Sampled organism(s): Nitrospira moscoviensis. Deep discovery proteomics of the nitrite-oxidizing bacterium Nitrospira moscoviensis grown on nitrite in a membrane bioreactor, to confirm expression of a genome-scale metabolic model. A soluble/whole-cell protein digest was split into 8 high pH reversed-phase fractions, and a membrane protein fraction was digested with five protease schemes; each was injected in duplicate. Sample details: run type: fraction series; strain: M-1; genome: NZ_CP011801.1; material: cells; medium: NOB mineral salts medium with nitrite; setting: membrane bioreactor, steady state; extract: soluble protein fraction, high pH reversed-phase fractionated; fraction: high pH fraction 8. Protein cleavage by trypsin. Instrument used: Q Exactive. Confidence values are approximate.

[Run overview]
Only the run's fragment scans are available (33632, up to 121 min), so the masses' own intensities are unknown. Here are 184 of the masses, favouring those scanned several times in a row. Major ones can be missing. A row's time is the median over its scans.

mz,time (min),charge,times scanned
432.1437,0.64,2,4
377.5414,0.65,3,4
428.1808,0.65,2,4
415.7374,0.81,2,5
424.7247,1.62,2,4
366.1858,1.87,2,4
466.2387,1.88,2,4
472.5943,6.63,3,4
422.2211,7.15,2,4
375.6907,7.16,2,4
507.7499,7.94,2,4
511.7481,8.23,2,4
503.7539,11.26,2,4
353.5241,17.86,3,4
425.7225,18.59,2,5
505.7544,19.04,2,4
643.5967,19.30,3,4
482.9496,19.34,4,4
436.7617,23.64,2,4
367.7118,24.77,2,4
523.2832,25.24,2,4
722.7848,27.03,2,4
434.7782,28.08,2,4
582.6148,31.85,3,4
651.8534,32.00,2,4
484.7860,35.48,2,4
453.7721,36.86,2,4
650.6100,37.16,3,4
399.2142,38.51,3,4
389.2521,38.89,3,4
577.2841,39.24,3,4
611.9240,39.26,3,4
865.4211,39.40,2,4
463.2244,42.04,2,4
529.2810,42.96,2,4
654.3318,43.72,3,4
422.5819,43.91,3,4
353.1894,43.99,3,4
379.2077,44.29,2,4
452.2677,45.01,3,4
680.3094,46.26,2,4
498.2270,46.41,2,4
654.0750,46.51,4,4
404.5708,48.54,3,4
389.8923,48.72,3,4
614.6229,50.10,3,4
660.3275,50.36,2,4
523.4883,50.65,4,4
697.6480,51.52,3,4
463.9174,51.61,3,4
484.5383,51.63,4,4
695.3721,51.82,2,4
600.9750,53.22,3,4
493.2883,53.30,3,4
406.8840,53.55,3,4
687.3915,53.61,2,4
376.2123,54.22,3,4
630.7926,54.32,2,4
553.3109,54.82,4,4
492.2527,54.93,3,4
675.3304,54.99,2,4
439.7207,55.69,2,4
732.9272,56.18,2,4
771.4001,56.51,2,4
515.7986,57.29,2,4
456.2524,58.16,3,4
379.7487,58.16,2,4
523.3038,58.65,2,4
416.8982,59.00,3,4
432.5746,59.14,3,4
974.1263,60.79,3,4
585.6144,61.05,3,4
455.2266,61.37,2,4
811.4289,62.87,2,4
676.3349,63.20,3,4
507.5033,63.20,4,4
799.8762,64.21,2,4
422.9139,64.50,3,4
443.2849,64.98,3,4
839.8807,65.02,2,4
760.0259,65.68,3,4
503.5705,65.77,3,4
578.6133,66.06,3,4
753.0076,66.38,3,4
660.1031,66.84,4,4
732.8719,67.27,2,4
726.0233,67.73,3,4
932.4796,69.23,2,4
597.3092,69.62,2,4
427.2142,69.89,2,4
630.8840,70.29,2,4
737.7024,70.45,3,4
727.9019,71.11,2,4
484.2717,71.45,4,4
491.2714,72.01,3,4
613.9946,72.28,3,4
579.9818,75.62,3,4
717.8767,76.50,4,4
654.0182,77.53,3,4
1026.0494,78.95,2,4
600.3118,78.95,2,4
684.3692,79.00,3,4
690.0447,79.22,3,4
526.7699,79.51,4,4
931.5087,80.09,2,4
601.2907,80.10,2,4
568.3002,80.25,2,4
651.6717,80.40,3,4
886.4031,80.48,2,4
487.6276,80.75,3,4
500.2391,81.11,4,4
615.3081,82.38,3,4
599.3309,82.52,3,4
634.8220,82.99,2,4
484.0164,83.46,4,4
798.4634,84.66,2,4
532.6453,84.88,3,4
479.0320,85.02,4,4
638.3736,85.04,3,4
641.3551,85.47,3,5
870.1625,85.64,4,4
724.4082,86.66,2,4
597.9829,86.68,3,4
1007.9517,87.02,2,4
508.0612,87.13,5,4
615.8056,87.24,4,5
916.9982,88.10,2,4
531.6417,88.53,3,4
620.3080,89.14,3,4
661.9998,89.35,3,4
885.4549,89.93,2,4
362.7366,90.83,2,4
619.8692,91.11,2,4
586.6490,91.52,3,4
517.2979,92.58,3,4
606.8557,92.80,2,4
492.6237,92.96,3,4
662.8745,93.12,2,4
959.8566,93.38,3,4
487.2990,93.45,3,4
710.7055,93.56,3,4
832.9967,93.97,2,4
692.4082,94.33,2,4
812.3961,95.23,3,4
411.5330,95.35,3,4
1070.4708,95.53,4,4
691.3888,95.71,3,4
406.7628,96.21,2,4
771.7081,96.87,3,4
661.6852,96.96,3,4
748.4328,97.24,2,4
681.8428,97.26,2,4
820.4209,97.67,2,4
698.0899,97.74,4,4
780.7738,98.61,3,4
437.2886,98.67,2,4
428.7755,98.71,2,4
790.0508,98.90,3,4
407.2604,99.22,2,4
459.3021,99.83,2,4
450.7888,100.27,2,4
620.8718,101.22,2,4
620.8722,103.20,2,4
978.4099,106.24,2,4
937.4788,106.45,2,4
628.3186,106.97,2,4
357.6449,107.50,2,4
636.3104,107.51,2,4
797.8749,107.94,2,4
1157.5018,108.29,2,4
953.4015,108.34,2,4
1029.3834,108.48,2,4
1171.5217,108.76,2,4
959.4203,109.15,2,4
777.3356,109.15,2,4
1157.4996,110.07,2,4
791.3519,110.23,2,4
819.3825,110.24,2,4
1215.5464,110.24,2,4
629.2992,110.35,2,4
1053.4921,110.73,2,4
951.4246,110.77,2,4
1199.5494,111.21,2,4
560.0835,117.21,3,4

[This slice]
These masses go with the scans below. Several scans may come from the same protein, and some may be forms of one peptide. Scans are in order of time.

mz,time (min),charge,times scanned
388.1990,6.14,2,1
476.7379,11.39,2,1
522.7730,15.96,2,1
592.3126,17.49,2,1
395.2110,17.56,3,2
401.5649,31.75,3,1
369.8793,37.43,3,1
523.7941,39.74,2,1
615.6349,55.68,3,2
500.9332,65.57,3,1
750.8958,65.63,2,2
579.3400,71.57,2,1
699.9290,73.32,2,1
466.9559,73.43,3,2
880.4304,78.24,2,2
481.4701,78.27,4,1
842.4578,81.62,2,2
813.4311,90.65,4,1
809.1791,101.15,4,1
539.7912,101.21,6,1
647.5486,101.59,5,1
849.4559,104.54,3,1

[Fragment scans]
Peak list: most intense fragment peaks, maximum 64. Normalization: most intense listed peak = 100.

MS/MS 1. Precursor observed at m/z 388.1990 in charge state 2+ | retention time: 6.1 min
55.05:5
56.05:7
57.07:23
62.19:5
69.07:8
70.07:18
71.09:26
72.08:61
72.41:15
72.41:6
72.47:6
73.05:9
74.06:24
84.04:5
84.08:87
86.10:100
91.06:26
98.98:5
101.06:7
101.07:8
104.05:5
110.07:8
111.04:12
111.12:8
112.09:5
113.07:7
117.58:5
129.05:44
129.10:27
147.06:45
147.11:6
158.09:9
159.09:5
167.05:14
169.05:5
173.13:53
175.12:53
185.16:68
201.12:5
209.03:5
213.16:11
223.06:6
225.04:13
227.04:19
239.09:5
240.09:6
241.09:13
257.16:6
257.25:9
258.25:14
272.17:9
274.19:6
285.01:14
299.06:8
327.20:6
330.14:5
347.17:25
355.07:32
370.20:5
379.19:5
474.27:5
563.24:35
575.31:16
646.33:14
Putative IDs: {"VITDGDR": 0.55}
Peak identities:
mz,ion
86.10,immonium L/I
185.16,a(2)+
72.08,immonium V
175.12,y(1)+
563.24,y(5)+
347.17,y(3)+
74.06,immonium T
213.16,b(2)+
158.09,y(1)-NH3+
112.09,immonium R-NH3
379.19,prec-H2O++
330.14,y(3)-NH3+

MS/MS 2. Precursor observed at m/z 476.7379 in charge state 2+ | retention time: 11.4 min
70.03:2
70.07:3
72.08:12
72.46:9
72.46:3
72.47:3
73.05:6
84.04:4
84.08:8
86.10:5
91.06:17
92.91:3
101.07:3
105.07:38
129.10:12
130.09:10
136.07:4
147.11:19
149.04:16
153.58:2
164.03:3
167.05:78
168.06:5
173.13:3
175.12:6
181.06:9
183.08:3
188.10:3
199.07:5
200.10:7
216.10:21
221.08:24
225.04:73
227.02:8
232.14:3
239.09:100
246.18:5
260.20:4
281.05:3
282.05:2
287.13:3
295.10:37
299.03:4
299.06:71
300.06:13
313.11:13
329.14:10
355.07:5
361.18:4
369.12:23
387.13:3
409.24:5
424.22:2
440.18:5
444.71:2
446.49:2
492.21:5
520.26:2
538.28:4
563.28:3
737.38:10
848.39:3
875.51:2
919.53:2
Putative IDs: {"SQAQEYVK": 0.90}
Peak identities:
mz,ion
216.10,b(2)+
147.11,y(1)+
129.10,y(1)-H2O+
72.08,immonium V
737.38,y(6)+
130.09,y(1)-NH3+
84.08,immonium K-NH3
246.18,y(2)+
199.07,b(2)-NH3+
409.24,y(3)+
538.28,y(4)+
84.04,immonium E-H2O
136.07,immonium Y
188.10,a(2)+
101.07,immonium Q
287.13,b(3)+
424.22,y(7)-H2O++

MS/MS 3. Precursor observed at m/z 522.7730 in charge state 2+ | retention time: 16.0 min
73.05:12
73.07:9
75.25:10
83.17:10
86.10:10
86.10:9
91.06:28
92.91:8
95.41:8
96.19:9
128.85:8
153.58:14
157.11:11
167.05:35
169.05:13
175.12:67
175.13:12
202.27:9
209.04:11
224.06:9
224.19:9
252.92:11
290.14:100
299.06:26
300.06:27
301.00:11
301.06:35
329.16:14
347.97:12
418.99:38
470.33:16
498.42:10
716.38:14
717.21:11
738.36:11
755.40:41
Putative IDs: {"RGDVLVDDR": 0.90}
Peak identities:
mz,ion
290.14,y(2)+
175.12,y(1)+
755.40,b(7)+
329.16,b(3)+
738.36,b(7)-NH3+
157.11,y(1)-H2O+
86.10,immonium L/I

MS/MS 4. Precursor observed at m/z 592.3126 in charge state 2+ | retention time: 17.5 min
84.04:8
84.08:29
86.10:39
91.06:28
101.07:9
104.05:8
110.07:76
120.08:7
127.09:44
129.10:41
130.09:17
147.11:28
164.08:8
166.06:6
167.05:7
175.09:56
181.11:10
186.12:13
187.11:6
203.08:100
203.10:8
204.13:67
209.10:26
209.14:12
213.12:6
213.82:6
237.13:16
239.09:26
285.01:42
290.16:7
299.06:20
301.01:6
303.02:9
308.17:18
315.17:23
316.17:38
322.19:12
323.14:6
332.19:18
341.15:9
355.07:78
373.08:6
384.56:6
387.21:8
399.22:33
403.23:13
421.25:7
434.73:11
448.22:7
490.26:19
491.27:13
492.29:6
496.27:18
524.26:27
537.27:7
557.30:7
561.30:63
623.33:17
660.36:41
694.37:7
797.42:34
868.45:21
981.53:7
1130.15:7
Putative IDs: {"AMLAHVASAQGK": 0.99}
Peak identities:
mz,ion
203.08,b(2)+
110.07,immonium H
204.13,y(2)+
561.30,y(6)+
175.09,a(2)+
129.10,y(1)-H2O+
660.36,y(7)+
86.10,immonium L/I
316.17,b(3)+
797.42,y(8)+
399.22,y(8)++
84.08,immonium K-NH3
147.11,y(1)+
524.26,b(5)+
209.10,internal AH
315.17,y(3)-NH3+
868.45,y(9)+
490.26,y(5)+
496.27,a(5)+
308.17,internal AHV
332.19,y(3)+
130.09,y(1)-NH3+
623.33,b(6)+
237.13,internal HV
403.23,y(4)+
186.12,y(2)-H2O+
491.27,y(10)++
209.14,internal HV-CO
322.19,internal LAH
434.73,y(9)++
181.11,internal AH-CO
101.07,immonium Q
104.05,immonium M
84.04,immonium Q-NH3
387.21,b(4)+
421.25,internal LAHV
694.37,b(7)+
187.11,y(2)-NH3+

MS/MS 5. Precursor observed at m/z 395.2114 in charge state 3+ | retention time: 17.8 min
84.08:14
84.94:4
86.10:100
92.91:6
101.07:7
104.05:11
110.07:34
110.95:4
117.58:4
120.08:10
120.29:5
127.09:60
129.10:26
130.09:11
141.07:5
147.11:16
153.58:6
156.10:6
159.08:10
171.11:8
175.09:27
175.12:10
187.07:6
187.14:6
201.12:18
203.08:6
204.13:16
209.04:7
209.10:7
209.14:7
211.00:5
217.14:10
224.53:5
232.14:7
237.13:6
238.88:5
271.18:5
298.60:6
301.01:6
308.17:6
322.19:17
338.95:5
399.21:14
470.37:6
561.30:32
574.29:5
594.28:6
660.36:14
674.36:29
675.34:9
Same neutral mass as scan 4, in a different charge state and at about the same time. The peaks in common include that scan's b(2)+, y(1)+, y(2)+, y(6)+, y(7)+ and y(8)++.
Putative IDs: {"AMLAHVASAQGK": 0.99}
Peak identities:
mz,ion
86.10,immonium L/I
110.07,immonium H
561.30,y(6)+
175.09,a(2)+
129.10,y(1)-H2O+
322.19,internal LAH
204.13,y(2)+
147.11,y(1)+
399.21,y(8)++
660.36,y(7)+
84.08,immonium K-NH3
104.05,immonium M
130.09,y(1)-NH3+
159.08,internal AS
171.11,internal VA
209.14,internal HV-CO
101.07,immonium Q
209.10,internal AH
308.17,internal AHV
203.08,b(2)+
237.13,internal HV
141.07,internal AS-H2O

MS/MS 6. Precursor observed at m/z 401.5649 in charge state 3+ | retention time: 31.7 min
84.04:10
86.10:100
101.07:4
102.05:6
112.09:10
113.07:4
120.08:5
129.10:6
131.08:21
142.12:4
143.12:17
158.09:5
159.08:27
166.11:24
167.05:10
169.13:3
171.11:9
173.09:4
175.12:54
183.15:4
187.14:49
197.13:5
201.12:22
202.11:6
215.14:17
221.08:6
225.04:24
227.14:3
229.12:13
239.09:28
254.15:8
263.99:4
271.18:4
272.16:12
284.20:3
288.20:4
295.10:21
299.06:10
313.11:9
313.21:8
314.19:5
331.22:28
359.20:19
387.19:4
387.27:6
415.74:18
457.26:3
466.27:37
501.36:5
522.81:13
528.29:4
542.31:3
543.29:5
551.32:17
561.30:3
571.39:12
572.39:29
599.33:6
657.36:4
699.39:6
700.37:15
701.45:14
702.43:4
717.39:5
Putative IDs: {"TGLTITAVDRR": 0.99}
Peak identities:
mz,ion
86.10,immonium L/I
175.12,y(1)+
187.14,internal LT-CO
466.27,y(8)++
331.22,y(2)+
159.08,b(2)+
166.11,y(2)++
131.08,a(2)+
359.20,y(6)++
415.74,y(7)++
215.14,internal LT
143.12,internal GL-CO
551.32,y(10)++
700.37,y(6)-NH3+
522.81,y(9)++
272.16,b(3)+
112.09,immonium R-NH3
171.11,internal GL
313.21,y(2)-H2O+
254.15,b(3)-H2O+
699.39,y(6)-H2O+
314.19,y(2)-NH3+
717.39,y(6)+
197.13,internal LT-H2O
158.09,y(1)-NH3+
387.19,internal TAVD
173.09,internal TA
528.29,y(4)-NH3+
457.26,y(8)-H2O++
542.31,y(10)-H2O++

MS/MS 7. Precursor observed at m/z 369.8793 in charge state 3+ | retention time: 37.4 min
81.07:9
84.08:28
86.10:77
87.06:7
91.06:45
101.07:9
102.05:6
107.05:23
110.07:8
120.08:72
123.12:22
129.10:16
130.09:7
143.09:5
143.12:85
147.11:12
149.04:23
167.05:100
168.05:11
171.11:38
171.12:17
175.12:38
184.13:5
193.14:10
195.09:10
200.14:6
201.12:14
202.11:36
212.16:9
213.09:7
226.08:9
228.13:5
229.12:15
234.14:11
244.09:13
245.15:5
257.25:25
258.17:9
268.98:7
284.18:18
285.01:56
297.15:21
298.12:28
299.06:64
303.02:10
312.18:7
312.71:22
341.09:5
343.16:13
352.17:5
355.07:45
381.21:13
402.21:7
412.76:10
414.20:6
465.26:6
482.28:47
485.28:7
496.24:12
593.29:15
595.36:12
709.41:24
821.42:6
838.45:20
Putative IDs: {"VAVENILGHR": 0.99}
Peak identities:
mz,ion
143.12,a(2)+
86.10,immonium L/I
482.28,y(4)+
175.12,y(1)+
171.11,b(2)+
709.41,y(6)+
838.45,y(7)+
381.21,b(4)-H2O+
343.16,internal VEN
595.36,y(5)+
496.24,b(5)-NH3+
110.07,immonium H
87.06,immonium N
312.18,y(2)+
821.42,y(7)-NH3+
465.26,y(4)-NH3+
414.20,internal AVEN
102.05,immonium E
352.17,y(3)-NH3+

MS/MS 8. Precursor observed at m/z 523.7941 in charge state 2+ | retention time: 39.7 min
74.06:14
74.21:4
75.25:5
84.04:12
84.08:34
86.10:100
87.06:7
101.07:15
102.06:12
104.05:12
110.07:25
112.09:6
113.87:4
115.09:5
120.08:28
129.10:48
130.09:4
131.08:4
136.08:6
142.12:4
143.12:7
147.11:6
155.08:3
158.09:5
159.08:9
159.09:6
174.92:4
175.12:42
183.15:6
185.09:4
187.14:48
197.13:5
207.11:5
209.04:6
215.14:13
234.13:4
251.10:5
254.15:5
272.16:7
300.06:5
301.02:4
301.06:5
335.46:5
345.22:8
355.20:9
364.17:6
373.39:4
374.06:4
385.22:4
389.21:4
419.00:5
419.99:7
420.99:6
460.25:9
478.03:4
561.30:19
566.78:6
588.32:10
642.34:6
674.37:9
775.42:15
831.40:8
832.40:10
Compared with scan 6, the neutral mass is about 156.10 Da lighter. Shared peaks include that scan's b(2)+, b(3)+ and y(1)+. Shifted by that mass: that scan's y(6)+ to 561.30 (y(5)+ here).
Putative IDs: {"TGLTITAVDR": 0.99}
Peak identities:
mz,ion
86.10,immonium L/I
175.12,y(1)+
561.30,y(5)+
775.42,y(7)+
74.06,a(1)+
159.08,b(2)+
674.37,y(6)+
460.25,y(4)+
355.20,b(4)-H2O+
272.16,b(3)+
112.09,immonium R-NH3
254.15,b(3)-H2O+
158.09,y(1)-NH3+
389.21,y(3)+
131.08,a(2)+

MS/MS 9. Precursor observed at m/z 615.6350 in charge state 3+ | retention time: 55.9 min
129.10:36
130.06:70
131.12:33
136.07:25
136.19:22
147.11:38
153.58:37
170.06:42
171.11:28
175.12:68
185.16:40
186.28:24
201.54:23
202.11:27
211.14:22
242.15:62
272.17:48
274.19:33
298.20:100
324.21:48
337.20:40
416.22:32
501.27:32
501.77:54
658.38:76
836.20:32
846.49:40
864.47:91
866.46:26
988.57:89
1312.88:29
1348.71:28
Putative IDs: not identified

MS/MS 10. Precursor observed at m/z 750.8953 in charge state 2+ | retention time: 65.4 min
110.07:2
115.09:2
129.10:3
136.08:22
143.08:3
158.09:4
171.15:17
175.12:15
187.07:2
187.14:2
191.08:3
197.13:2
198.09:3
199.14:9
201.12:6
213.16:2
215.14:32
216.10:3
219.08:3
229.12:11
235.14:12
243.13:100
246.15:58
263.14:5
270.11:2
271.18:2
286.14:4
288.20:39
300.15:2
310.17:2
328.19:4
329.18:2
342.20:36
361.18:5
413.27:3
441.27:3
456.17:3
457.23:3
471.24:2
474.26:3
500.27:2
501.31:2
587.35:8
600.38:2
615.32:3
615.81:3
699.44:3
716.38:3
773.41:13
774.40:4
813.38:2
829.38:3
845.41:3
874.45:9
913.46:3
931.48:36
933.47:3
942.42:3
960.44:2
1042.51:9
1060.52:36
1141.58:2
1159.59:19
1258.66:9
Putative IDs: {"IEVVEGTGELLDAR": 0.99}
Peak identities:
mz,ion
243.13,b(2)+
246.15,y(2)+
342.20,b(3)+
931.48,y(9)+
1060.52,y(10)+
215.14,a(2)+
1159.59,y(11)+
171.15,internal VV-CO
175.12,y(1)+
773.41,y(7)+
229.12,internal EV
199.14,internal VV
1258.66,y(12)+
1042.51,y(10)-H2O+
874.45,y(8)+
587.35,y(5)+
201.12,internal EV-CO
361.18,y(3)+
286.14,internal VEG
328.19,internal EVV
158.09,y(1)-NH3+
216.10,internal GTG
913.46,y(9)-H2O+
457.23,y(4)-NH3+
413.27,a(4)+
198.09,internal GTG-H2O
441.27,b(4)+
474.26,y(4)+
471.24,internal ELLD
1141.58,y(11)-H2O+
187.07,internal EG
310.17,internal EVV-H2O
300.15,internal GEL

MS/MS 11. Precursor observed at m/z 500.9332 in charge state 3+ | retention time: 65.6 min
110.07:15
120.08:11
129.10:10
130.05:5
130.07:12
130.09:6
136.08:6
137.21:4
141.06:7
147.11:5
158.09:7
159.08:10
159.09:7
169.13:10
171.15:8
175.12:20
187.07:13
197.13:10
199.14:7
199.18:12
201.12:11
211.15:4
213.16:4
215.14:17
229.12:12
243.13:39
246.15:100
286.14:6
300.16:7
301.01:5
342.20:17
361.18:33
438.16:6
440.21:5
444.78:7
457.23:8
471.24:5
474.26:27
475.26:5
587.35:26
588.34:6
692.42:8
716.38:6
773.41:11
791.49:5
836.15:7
The same neutral mass as scan 10, at another charge and at about the same time. The peaks in common include scan 10's b(2)+, b(3)+, y(1)+, y(2)+, y(3)+, y(4)+, y(5)+ and y(7)+.
Putative IDs: {"IEVVEGTGELLDAR": 0.99}
Peak identities:
mz,ion
246.15,y(2)+
243.13,b(2)+
361.18,y(3)+
474.26,y(4)+
587.35,y(5)+
175.12,y(1)+
215.14,a(2)+
342.20,b(3)+
187.07,internal EG
229.12,internal EV
201.12,internal EV-CO
773.41,y(7)+
159.08,internal GT
457.23,y(4)-NH3+
171.15,internal VV-CO
300.16,internal GEL
199.14,internal VV
158.09,y(1)-NH3+
141.06,internal GT-H2O
286.14,internal VEG
716.38,y(6)+
471.24,internal ELLD

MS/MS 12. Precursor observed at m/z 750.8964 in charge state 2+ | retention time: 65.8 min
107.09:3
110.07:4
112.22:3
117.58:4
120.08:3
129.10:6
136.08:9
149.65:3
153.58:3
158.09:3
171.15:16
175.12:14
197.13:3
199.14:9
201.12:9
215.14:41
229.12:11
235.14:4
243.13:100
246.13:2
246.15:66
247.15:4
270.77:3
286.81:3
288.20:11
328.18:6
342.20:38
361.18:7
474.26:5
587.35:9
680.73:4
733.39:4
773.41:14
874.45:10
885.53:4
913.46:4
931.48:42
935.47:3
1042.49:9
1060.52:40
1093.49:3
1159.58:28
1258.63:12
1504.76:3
The same neutral mass as scan 11, at another charge and at about the same time. The peaks in common include that scan's b(2)+, b(3)+, y(1)+, y(2)+, y(3)+, y(4)+, y(5)+ and y(7)+.
Putative IDs: {"IEVVEGTGELLDAR": 0.99}
Peak identities:
mz,ion
243.13,b(2)+
246.15,y(2)+
931.48,y(9)+
215.14,a(2)+
1060.52,y(10)+
342.20,b(3)+
1159.58,y(11)+
171.15,internal VV-CO
773.41,y(7)+
175.12,y(1)+
229.12,internal EV
874.45,y(8)+
199.14,internal VV
587.35,y(5)+
201.12,internal EV-CO
361.18,y(3)+
328.18,internal EVV
474.26,y(4)+
913.46,y(9)-H2O+
158.09,y(1)-NH3+

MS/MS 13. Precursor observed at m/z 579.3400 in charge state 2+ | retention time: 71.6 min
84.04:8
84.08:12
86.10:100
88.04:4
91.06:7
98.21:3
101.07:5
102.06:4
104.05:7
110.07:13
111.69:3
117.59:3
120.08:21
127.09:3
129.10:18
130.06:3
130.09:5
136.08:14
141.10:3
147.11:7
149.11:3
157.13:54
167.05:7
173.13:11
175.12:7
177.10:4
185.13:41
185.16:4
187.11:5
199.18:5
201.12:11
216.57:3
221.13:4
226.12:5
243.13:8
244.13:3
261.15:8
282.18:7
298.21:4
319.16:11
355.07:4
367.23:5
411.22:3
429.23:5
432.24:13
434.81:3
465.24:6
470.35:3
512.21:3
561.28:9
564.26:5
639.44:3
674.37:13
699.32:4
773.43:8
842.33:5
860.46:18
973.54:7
Putative IDs: {"ALLSVIELGDK": 0.99}
Peak identities:
mz,ion
86.10,immonium L/I
157.13,a(2)+
185.13,b(2)+
860.46,y(8)+
129.10,y(1)-H2O+
674.37,y(6)+
432.24,y(4)+
84.08,immonium K-NH3
319.16,y(3)+
201.12,internal LS
173.13,internal LS-CO
561.28,y(5)+
243.13,internal IE
773.43,y(7)+
84.04,immonium E-H2O
147.11,y(1)+
973.54,y(9)+
130.09,y(1)-NH3+
429.23,internal SVIE
367.23,b(4)-H2O+
187.11,internal SV
102.06,immonium E
88.04,immonium D
298.21,b(3)+
244.13,y(2)-H2O+

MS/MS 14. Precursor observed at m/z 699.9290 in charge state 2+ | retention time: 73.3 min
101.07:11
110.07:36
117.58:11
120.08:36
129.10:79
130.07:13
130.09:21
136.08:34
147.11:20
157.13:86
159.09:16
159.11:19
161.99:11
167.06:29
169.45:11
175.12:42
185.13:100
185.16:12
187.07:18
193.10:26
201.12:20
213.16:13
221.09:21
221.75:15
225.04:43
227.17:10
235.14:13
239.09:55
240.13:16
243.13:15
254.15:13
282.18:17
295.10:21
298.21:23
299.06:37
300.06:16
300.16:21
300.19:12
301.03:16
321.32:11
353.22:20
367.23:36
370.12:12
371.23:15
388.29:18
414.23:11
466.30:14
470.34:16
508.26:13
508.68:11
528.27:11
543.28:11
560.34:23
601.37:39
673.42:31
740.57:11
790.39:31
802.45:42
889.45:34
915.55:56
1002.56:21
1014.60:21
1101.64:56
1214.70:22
Relative to scan 13, the neutral mass is about 241.18 Da heavier. Recurring here: scan 13's b(2)+, b(3)+ and y(1)+. Shifted by that mass: scan 13's y(3)+ to 560.34 (y(5)+ here), y(4)+ to 673.42 (y(6)+ here), y(5)+ to 802.45 (y(7)+ here), y(6)+ to 915.55 (y(8)+ here), y(7)+ to 1014.60 (y(9)+ here).
Putative IDs: {"ALLSVIELGDKLK": 0.99}
Peak identities:
mz,ion
185.13,b(2)+
157.13,a(2)+
129.10,y(1)-H2O+
915.55,y(8)+
1101.64,y(10)+
802.45,y(7)+
367.23,b(4)-H2O+
673.42,y(6)+
298.21,b(3)+
560.34,y(5)+
1214.70,y(11)+
300.16,internal ELG
130.09,y(1)-NH3+
1014.60,y(9)+
147.11,y(1)+
388.29,y(3)+
282.18,internal LSV-H2O
466.30,b(5)-H2O+
300.19,internal LSV
414.23,internal LGDK

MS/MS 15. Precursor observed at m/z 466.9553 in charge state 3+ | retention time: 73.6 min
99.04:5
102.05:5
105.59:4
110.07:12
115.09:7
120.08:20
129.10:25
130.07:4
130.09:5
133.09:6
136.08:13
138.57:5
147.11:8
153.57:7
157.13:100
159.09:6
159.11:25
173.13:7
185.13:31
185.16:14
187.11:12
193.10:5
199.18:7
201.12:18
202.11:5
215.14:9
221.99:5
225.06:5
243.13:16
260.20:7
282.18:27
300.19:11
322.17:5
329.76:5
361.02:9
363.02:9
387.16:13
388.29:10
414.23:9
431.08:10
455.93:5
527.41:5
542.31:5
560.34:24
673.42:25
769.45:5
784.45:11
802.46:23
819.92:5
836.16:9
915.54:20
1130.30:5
Same neutral mass as scan 14, at another charge and at about the same time. The peaks in common include scan 14's b(2)+, y(1)+, y(3)+, y(5)+, y(6)+, y(7)+ and y(8)+.
Putative IDs: {"ALLSVIELGDKLK": 0.99}
Peak identities:
mz,ion
157.13,a(2)+
185.13,b(2)+
282.18,internal LSV-H2O
129.10,y(1)-H2O+
159.11,internal SV-CO
673.42,y(6)+
560.34,y(5)+
802.46,y(7)+
915.54,y(8)+
201.12,internal LS
243.13,internal IE
187.11,internal SV
784.45,y(7)-H2O+
300.19,internal LSV
388.29,y(3)+
215.14,internal IE-CO
414.23,internal LGDK
147.11,y(1)+
260.20,y(2)+
173.13,internal LS-CO
542.31,y(10)-H2O++
130.09,y(1)-NH3+
102.05,immonium E

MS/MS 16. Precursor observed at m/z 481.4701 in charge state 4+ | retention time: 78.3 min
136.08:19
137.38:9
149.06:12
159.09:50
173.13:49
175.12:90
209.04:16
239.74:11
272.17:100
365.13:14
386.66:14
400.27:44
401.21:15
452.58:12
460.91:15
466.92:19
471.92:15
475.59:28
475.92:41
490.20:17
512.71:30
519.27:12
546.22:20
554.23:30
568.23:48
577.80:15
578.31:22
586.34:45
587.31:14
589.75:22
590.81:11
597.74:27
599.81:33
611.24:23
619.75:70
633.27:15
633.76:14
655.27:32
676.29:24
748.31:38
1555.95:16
Putative IDs: unassigned

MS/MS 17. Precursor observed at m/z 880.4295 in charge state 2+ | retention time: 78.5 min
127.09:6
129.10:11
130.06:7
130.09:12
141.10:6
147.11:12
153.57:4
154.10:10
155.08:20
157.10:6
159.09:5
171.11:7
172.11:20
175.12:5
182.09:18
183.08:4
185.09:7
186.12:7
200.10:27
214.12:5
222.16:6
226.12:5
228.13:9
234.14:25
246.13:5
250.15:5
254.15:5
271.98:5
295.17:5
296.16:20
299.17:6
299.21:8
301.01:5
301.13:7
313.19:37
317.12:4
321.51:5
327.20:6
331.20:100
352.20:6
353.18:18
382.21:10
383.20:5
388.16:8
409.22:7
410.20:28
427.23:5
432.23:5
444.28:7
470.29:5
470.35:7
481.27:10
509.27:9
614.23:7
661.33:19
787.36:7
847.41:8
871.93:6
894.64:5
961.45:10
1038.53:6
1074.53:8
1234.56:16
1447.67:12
Putative IDs: {"QALGGVC(+57.02)LNWGC(+57.02)IPSK": 0.99}
Peak identities:
mz,ion
331.20,y(3)+
313.19,b(3)+
410.20,b(5)-NH3+
200.10,b(2)+
234.14,y(2)+
172.11,a(2)+
296.16,b(3)-NH3+
661.33,y(6)+
353.18,b(4)-NH3+
182.09,b(2)-H2O+
1234.56,y(10)+
147.11,y(1)+
1447.67,y(13)+
130.09,y(1)-NH3+
129.10,y(1)-H2O+
961.45,y(8)+
228.13,internal LN
388.16,internal C(+57.02)LN
847.41,y(7)+
1074.53,y(9)+
301.13,internal NW
171.11,internal LG
409.22,b(5)-H2O+
444.28,y(4)+
185.09,internal PS
327.20,internal LGGV
299.17,internal ALGG
157.10,internal GV
352.20,b(4)-H2O+
159.09,immonium W
214.12,internal GGV
427.23,b(5)+
295.17,b(3)-H2O+
317.12,internal GVC(+57.02)
183.08,b(2)-NH3+

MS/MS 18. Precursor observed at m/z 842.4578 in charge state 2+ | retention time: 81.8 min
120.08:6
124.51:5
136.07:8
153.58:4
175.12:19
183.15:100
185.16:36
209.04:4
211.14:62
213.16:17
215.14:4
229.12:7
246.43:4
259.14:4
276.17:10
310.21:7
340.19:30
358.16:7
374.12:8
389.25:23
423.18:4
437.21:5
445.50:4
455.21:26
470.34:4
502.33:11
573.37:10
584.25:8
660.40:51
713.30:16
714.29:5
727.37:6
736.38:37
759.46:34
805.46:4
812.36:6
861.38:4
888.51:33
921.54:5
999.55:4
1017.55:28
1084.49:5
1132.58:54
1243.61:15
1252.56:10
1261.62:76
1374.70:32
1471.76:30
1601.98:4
Putative IDs: {"VLPLEDEEVSAIITR": 0.99}
Peak identities:
mz,ion
183.15,internal LP-CO
1261.62,y(11)+
211.14,internal LP
1132.58,y(10)+
660.40,y(6)+
736.38,y(13)++
185.16,a(2)+
759.46,y(7)+
888.51,y(8)+
1374.70,y(12)+
1471.76,y(13)+
340.19,internal PLE
1017.55,y(9)+
455.21,internal PLED
389.25,y(3)+
175.12,y(1)+
213.16,b(2)+
713.30,internal PLEDEE
1243.61,y(11)-H2O+
502.33,y(4)+
573.37,y(5)+
276.17,y(2)+
584.25,internal PLEDE
374.12,internal EDE
310.21,b(3)+
229.12,internal EV
358.16,internal LED
727.37,y(13)-H2O++
999.55,y(9)-H2O+
215.14,internal IT
259.14,y(2)-NH3+

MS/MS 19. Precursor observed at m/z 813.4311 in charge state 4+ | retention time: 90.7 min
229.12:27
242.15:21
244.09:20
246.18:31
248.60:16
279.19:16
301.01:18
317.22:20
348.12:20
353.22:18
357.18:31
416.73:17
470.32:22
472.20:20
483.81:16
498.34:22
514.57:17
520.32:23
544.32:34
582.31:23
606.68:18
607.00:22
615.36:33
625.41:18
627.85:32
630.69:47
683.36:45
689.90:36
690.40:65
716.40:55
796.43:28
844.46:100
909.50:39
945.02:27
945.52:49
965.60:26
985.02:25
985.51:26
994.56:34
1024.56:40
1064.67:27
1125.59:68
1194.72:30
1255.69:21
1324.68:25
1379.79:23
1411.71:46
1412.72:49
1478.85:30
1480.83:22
Putative IDs: {"ILGVHIVGAHAADLIHEAAVAM(+15.99)EAGATAGQLAR isolated at M+1": 0.90}
Peak identities:
mz,ion
844.46,y(9)+
716.40,y(7)+
909.50,b(18)++
544.32,y(5)+
994.56,b(20)++
615.36,y(6)+
627.85,b(13)++
945.02,b(19)++
520.32,b(5)+
242.15,internal AAV
348.12,internal AM(+15.99)E

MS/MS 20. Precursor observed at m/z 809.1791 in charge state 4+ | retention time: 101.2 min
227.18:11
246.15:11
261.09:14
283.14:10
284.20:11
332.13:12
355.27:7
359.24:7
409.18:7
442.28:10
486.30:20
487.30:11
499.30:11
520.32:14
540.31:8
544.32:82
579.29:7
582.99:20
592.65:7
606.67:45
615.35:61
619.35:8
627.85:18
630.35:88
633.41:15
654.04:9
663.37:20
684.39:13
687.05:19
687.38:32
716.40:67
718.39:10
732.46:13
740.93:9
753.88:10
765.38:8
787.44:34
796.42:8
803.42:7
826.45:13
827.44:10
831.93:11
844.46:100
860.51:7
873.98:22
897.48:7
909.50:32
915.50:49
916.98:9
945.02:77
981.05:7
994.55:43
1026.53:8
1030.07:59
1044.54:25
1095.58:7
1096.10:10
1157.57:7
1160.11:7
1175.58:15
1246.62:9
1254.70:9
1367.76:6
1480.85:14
Putative IDs: {"ILGVHIVGAHAADLIHEAAVAMEAGATAGQLAR": 0.99}
Peak identities:
mz,ion
844.46,y(9)+
630.35,b(19)+++
544.32,y(5)+
945.02,b(19)++
716.40,y(7)+
615.35,y(6)+
1030.07,b(21)++
915.50,y(10)+
606.67,b(18)+++
994.55,b(20)++
787.44,y(8)+
687.38,b(21)+++ 13C
909.50,b(18)++
1044.54,y(11)+
873.98,b(17)++
663.37,b(20)+++
582.99,b(17)+++
687.05,b(21)+++
627.85,b(13)++
1175.58,y(12)+
633.41,b(6)+
1480.85,b(15)+
520.32,b(5)+
261.09,internal ME
684.39,b(14)++
826.45,y(9)-H2O+
332.13,internal AME
246.15,y(2)+
487.30,y(4)+
227.18,b(2)+
499.30,b(10)++
284.20,b(3)+
740.93,b(15)++
1246.62,y(13)+
1254.70,b(13)+
1026.53,y(11)-H2O+
1160.11,b(23)++
409.18,internal HEAA
579.29,y(12)-H2O++
1157.57,y(12)-H2O+
359.24,y(3)+
1095.58,b(22)++
897.48,b(28)+++
1367.76,b(14)+

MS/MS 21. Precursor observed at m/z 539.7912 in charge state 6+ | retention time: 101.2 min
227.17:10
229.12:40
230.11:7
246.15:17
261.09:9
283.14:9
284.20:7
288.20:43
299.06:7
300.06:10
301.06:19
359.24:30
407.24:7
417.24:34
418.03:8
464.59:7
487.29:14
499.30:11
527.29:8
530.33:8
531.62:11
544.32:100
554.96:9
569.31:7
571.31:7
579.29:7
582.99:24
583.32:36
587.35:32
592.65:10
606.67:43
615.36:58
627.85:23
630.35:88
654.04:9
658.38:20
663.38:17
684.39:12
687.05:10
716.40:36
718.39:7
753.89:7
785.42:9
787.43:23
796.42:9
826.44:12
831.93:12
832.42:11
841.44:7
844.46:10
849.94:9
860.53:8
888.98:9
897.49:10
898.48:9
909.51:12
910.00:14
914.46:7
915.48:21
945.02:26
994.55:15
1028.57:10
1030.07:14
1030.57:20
The same neutral mass as scan 20, at another charge and at about the same time. Recurring here: scan 20's b(21)+++, y(2)+, y(3)+, y(4)+, y(5)+, y(6)+, y(7)+ and y(9)+.
Putative IDs: {"ILGVHIVGAHAADLIHEAAVAMEAGATAGQLAR": 0.99}
Peak identities:
mz,ion
544.32,y(5)+
630.35,b(19)+++
615.36,y(6)+
606.67,b(18)+++
229.12,internal DL
716.40,y(7)+
583.32,b(17)+++ 13C
359.24,y(3)+
945.02,b(19)++
582.99,b(17)+++
627.85,b(13)++
1030.57,b(21)++ 13C
663.38,b(20)+++
246.15,y(2)+
994.55,b(20)++
487.29,y(4)+
1030.07,b(21)++
684.39,b(14)++
909.51,b(18)++
499.30,b(10)++
227.17,b(2)+
687.05,b(21)+++
844.46,y(9)+
898.48,y(10)-NH3+
261.09,internal ME
860.53,b(9)+
527.29,y(5)-NH3+
230.11,internal GAT
407.24,internal LGVH
284.20,b(3)+
579.29,y(12)-H2O++

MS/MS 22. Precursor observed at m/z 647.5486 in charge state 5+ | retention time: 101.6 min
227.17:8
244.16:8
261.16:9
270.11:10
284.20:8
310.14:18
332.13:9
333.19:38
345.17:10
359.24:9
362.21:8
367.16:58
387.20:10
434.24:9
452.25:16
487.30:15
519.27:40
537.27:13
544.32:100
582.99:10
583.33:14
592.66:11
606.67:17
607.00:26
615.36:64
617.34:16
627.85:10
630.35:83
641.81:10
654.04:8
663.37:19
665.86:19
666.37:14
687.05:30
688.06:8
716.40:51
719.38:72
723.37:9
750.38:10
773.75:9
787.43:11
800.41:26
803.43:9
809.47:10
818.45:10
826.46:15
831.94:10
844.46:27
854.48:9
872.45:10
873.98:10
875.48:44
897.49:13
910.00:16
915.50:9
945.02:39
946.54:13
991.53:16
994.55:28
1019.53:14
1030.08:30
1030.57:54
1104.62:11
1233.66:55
The same neutral mass as scan 21, in a different charge state and at about the same time. Shared peaks include that scan's b(21)++, b(21)+++, y(3)+, y(4)+, y(5)+, y(6)+, y(7)+ and y(9)+.
Putative IDs: {"ILGVHIVGAHAADLIHEAAVAMEAGATAGQLAR": 0.99}
Peak identities:
mz,ion
544.32,y(5)+
630.35,b(19)+++
615.36,y(6)+
716.40,y(7)+
945.02,b(19)++
687.05,b(21)+++
1030.08,b(21)++
994.55,b(20)++
844.46,y(9)+
607.00,b(18)+++ 13C
663.37,b(20)+++
606.67,b(18)+++
487.30,y(4)+
826.46,y(9)-H2O+
583.33,b(17)+++ 13C
897.49,y(10)-H2O+
787.43,y(8)+
873.98,b(17)++
627.85,b(13)++
809.47,b(16)++
582.99,b(17)+++
359.24,y(3)+
915.50,y(10)+
773.75,b(23)+++
332.13,internal AME
227.17,b(2)+
284.20,b(3)+

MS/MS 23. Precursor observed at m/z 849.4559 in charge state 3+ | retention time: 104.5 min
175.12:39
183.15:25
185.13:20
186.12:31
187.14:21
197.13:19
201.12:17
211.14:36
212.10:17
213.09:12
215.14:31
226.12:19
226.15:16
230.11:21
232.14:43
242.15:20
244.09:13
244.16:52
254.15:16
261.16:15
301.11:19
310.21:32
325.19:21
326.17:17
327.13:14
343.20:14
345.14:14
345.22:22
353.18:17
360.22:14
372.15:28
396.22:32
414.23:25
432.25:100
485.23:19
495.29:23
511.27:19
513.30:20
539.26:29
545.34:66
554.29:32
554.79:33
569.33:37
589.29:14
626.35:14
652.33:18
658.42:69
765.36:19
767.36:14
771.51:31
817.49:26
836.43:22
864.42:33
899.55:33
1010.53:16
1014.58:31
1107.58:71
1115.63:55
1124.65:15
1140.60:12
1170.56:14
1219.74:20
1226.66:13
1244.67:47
Putative IDs: {"AGTLAVMLSDGATIETDQLLISIGR isolated at M+1": 0.99}
Peak identities:
mz,ion
432.25,y(4)+
658.42,y(6)+
545.34,y(5)+
1115.63,y(10)+
1244.67,y(11)+
232.14,y(2)+
175.12,y(1)+
899.55,y(8)+
396.22,b(5)-H2O+
1014.58,y(9)+
215.14,internal TL
771.51,y(7)+
414.23,b(5)+
495.29,b(6)-H2O+
345.22,y(3)+
187.14,internal TL-CO
325.19,b(4)-H2O+
230.11,b(3)+
185.13,internal LA
513.30,b(6)+
242.15,internal QL
197.13,internal TL-H2O
212.10,b(3)-H2O+
201.12,internal LS
327.13,internal TDQ-H2O
343.20,b(4)+
345.14,internal TDQ
1170.56,b(13)-H2O+
244.09,internal DQ
1226.66,y(11)-H2O+

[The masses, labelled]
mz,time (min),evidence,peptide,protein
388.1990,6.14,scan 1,VITDGDR (uncertain),"lpd, if the peptide is right"
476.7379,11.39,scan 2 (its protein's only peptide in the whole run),SQAQEYVK,Uncharacterized protein (A0A0K2GBM7) (rests on one peptide)
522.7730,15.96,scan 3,RGDVLVDDR,lpd
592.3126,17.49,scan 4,AMLAHVASAQGK,lpd
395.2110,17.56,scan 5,AMLAHVASAQGK,lpd
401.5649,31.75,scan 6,TGLTITAVDRR,lpd
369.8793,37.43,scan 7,VAVENILGHR,lpd
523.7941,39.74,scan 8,TGLTITAVDR,lpd
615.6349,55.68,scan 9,unassigned,-
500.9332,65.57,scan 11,IEVVEGTGELLDAR,lpd
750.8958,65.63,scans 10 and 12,IEVVEGTGELLDAR,lpd
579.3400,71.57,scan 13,ALLSVIELGDK,lpd
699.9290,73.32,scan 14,ALLSVIELGDKLK,lpd
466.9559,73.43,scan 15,ALLSVIELGDKLK,lpd
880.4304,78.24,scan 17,QALGGVC(+57.02)LNWGC(+57.02)IPSK,lpd
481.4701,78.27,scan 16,unassigned,-
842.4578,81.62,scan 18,VLPLEDEEVSAIITR,lpd
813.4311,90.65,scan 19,ILGVHIVGAHAADLIHEAAVAM(+15.99)EAGATAGQLAR isolated at M+1,lpd
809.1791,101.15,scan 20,ILGVHIVGAHAADLIHEAAVAMEAGATAGQLAR,lpd
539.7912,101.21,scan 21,ILGVHIVGAHAADLIHEAAVAMEAGATAGQLAR,lpd
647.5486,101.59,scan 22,ILGVHIVGAHAADLIHEAAVAMEAGATAGQLAR,lpd
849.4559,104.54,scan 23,AGTLAVMLSDGATIETDQLLISIGR isolated at M+1,lpd

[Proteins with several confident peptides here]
- Scans 3, 4, 5, 6, 7, 8, 10, 11, 12, 13, 14, 15, 17, 18, 19, 20, 21, 22 and 23: 12 peptides of Dihydrolipoyl dehydrogenase (lpd, A0A0K2GBB3). These scans cover residues 36-64, 108-121, 209-223, 234-269, 288-296, 314-335 and 412-444 of its 477 residues. Scan 1 may belong here too.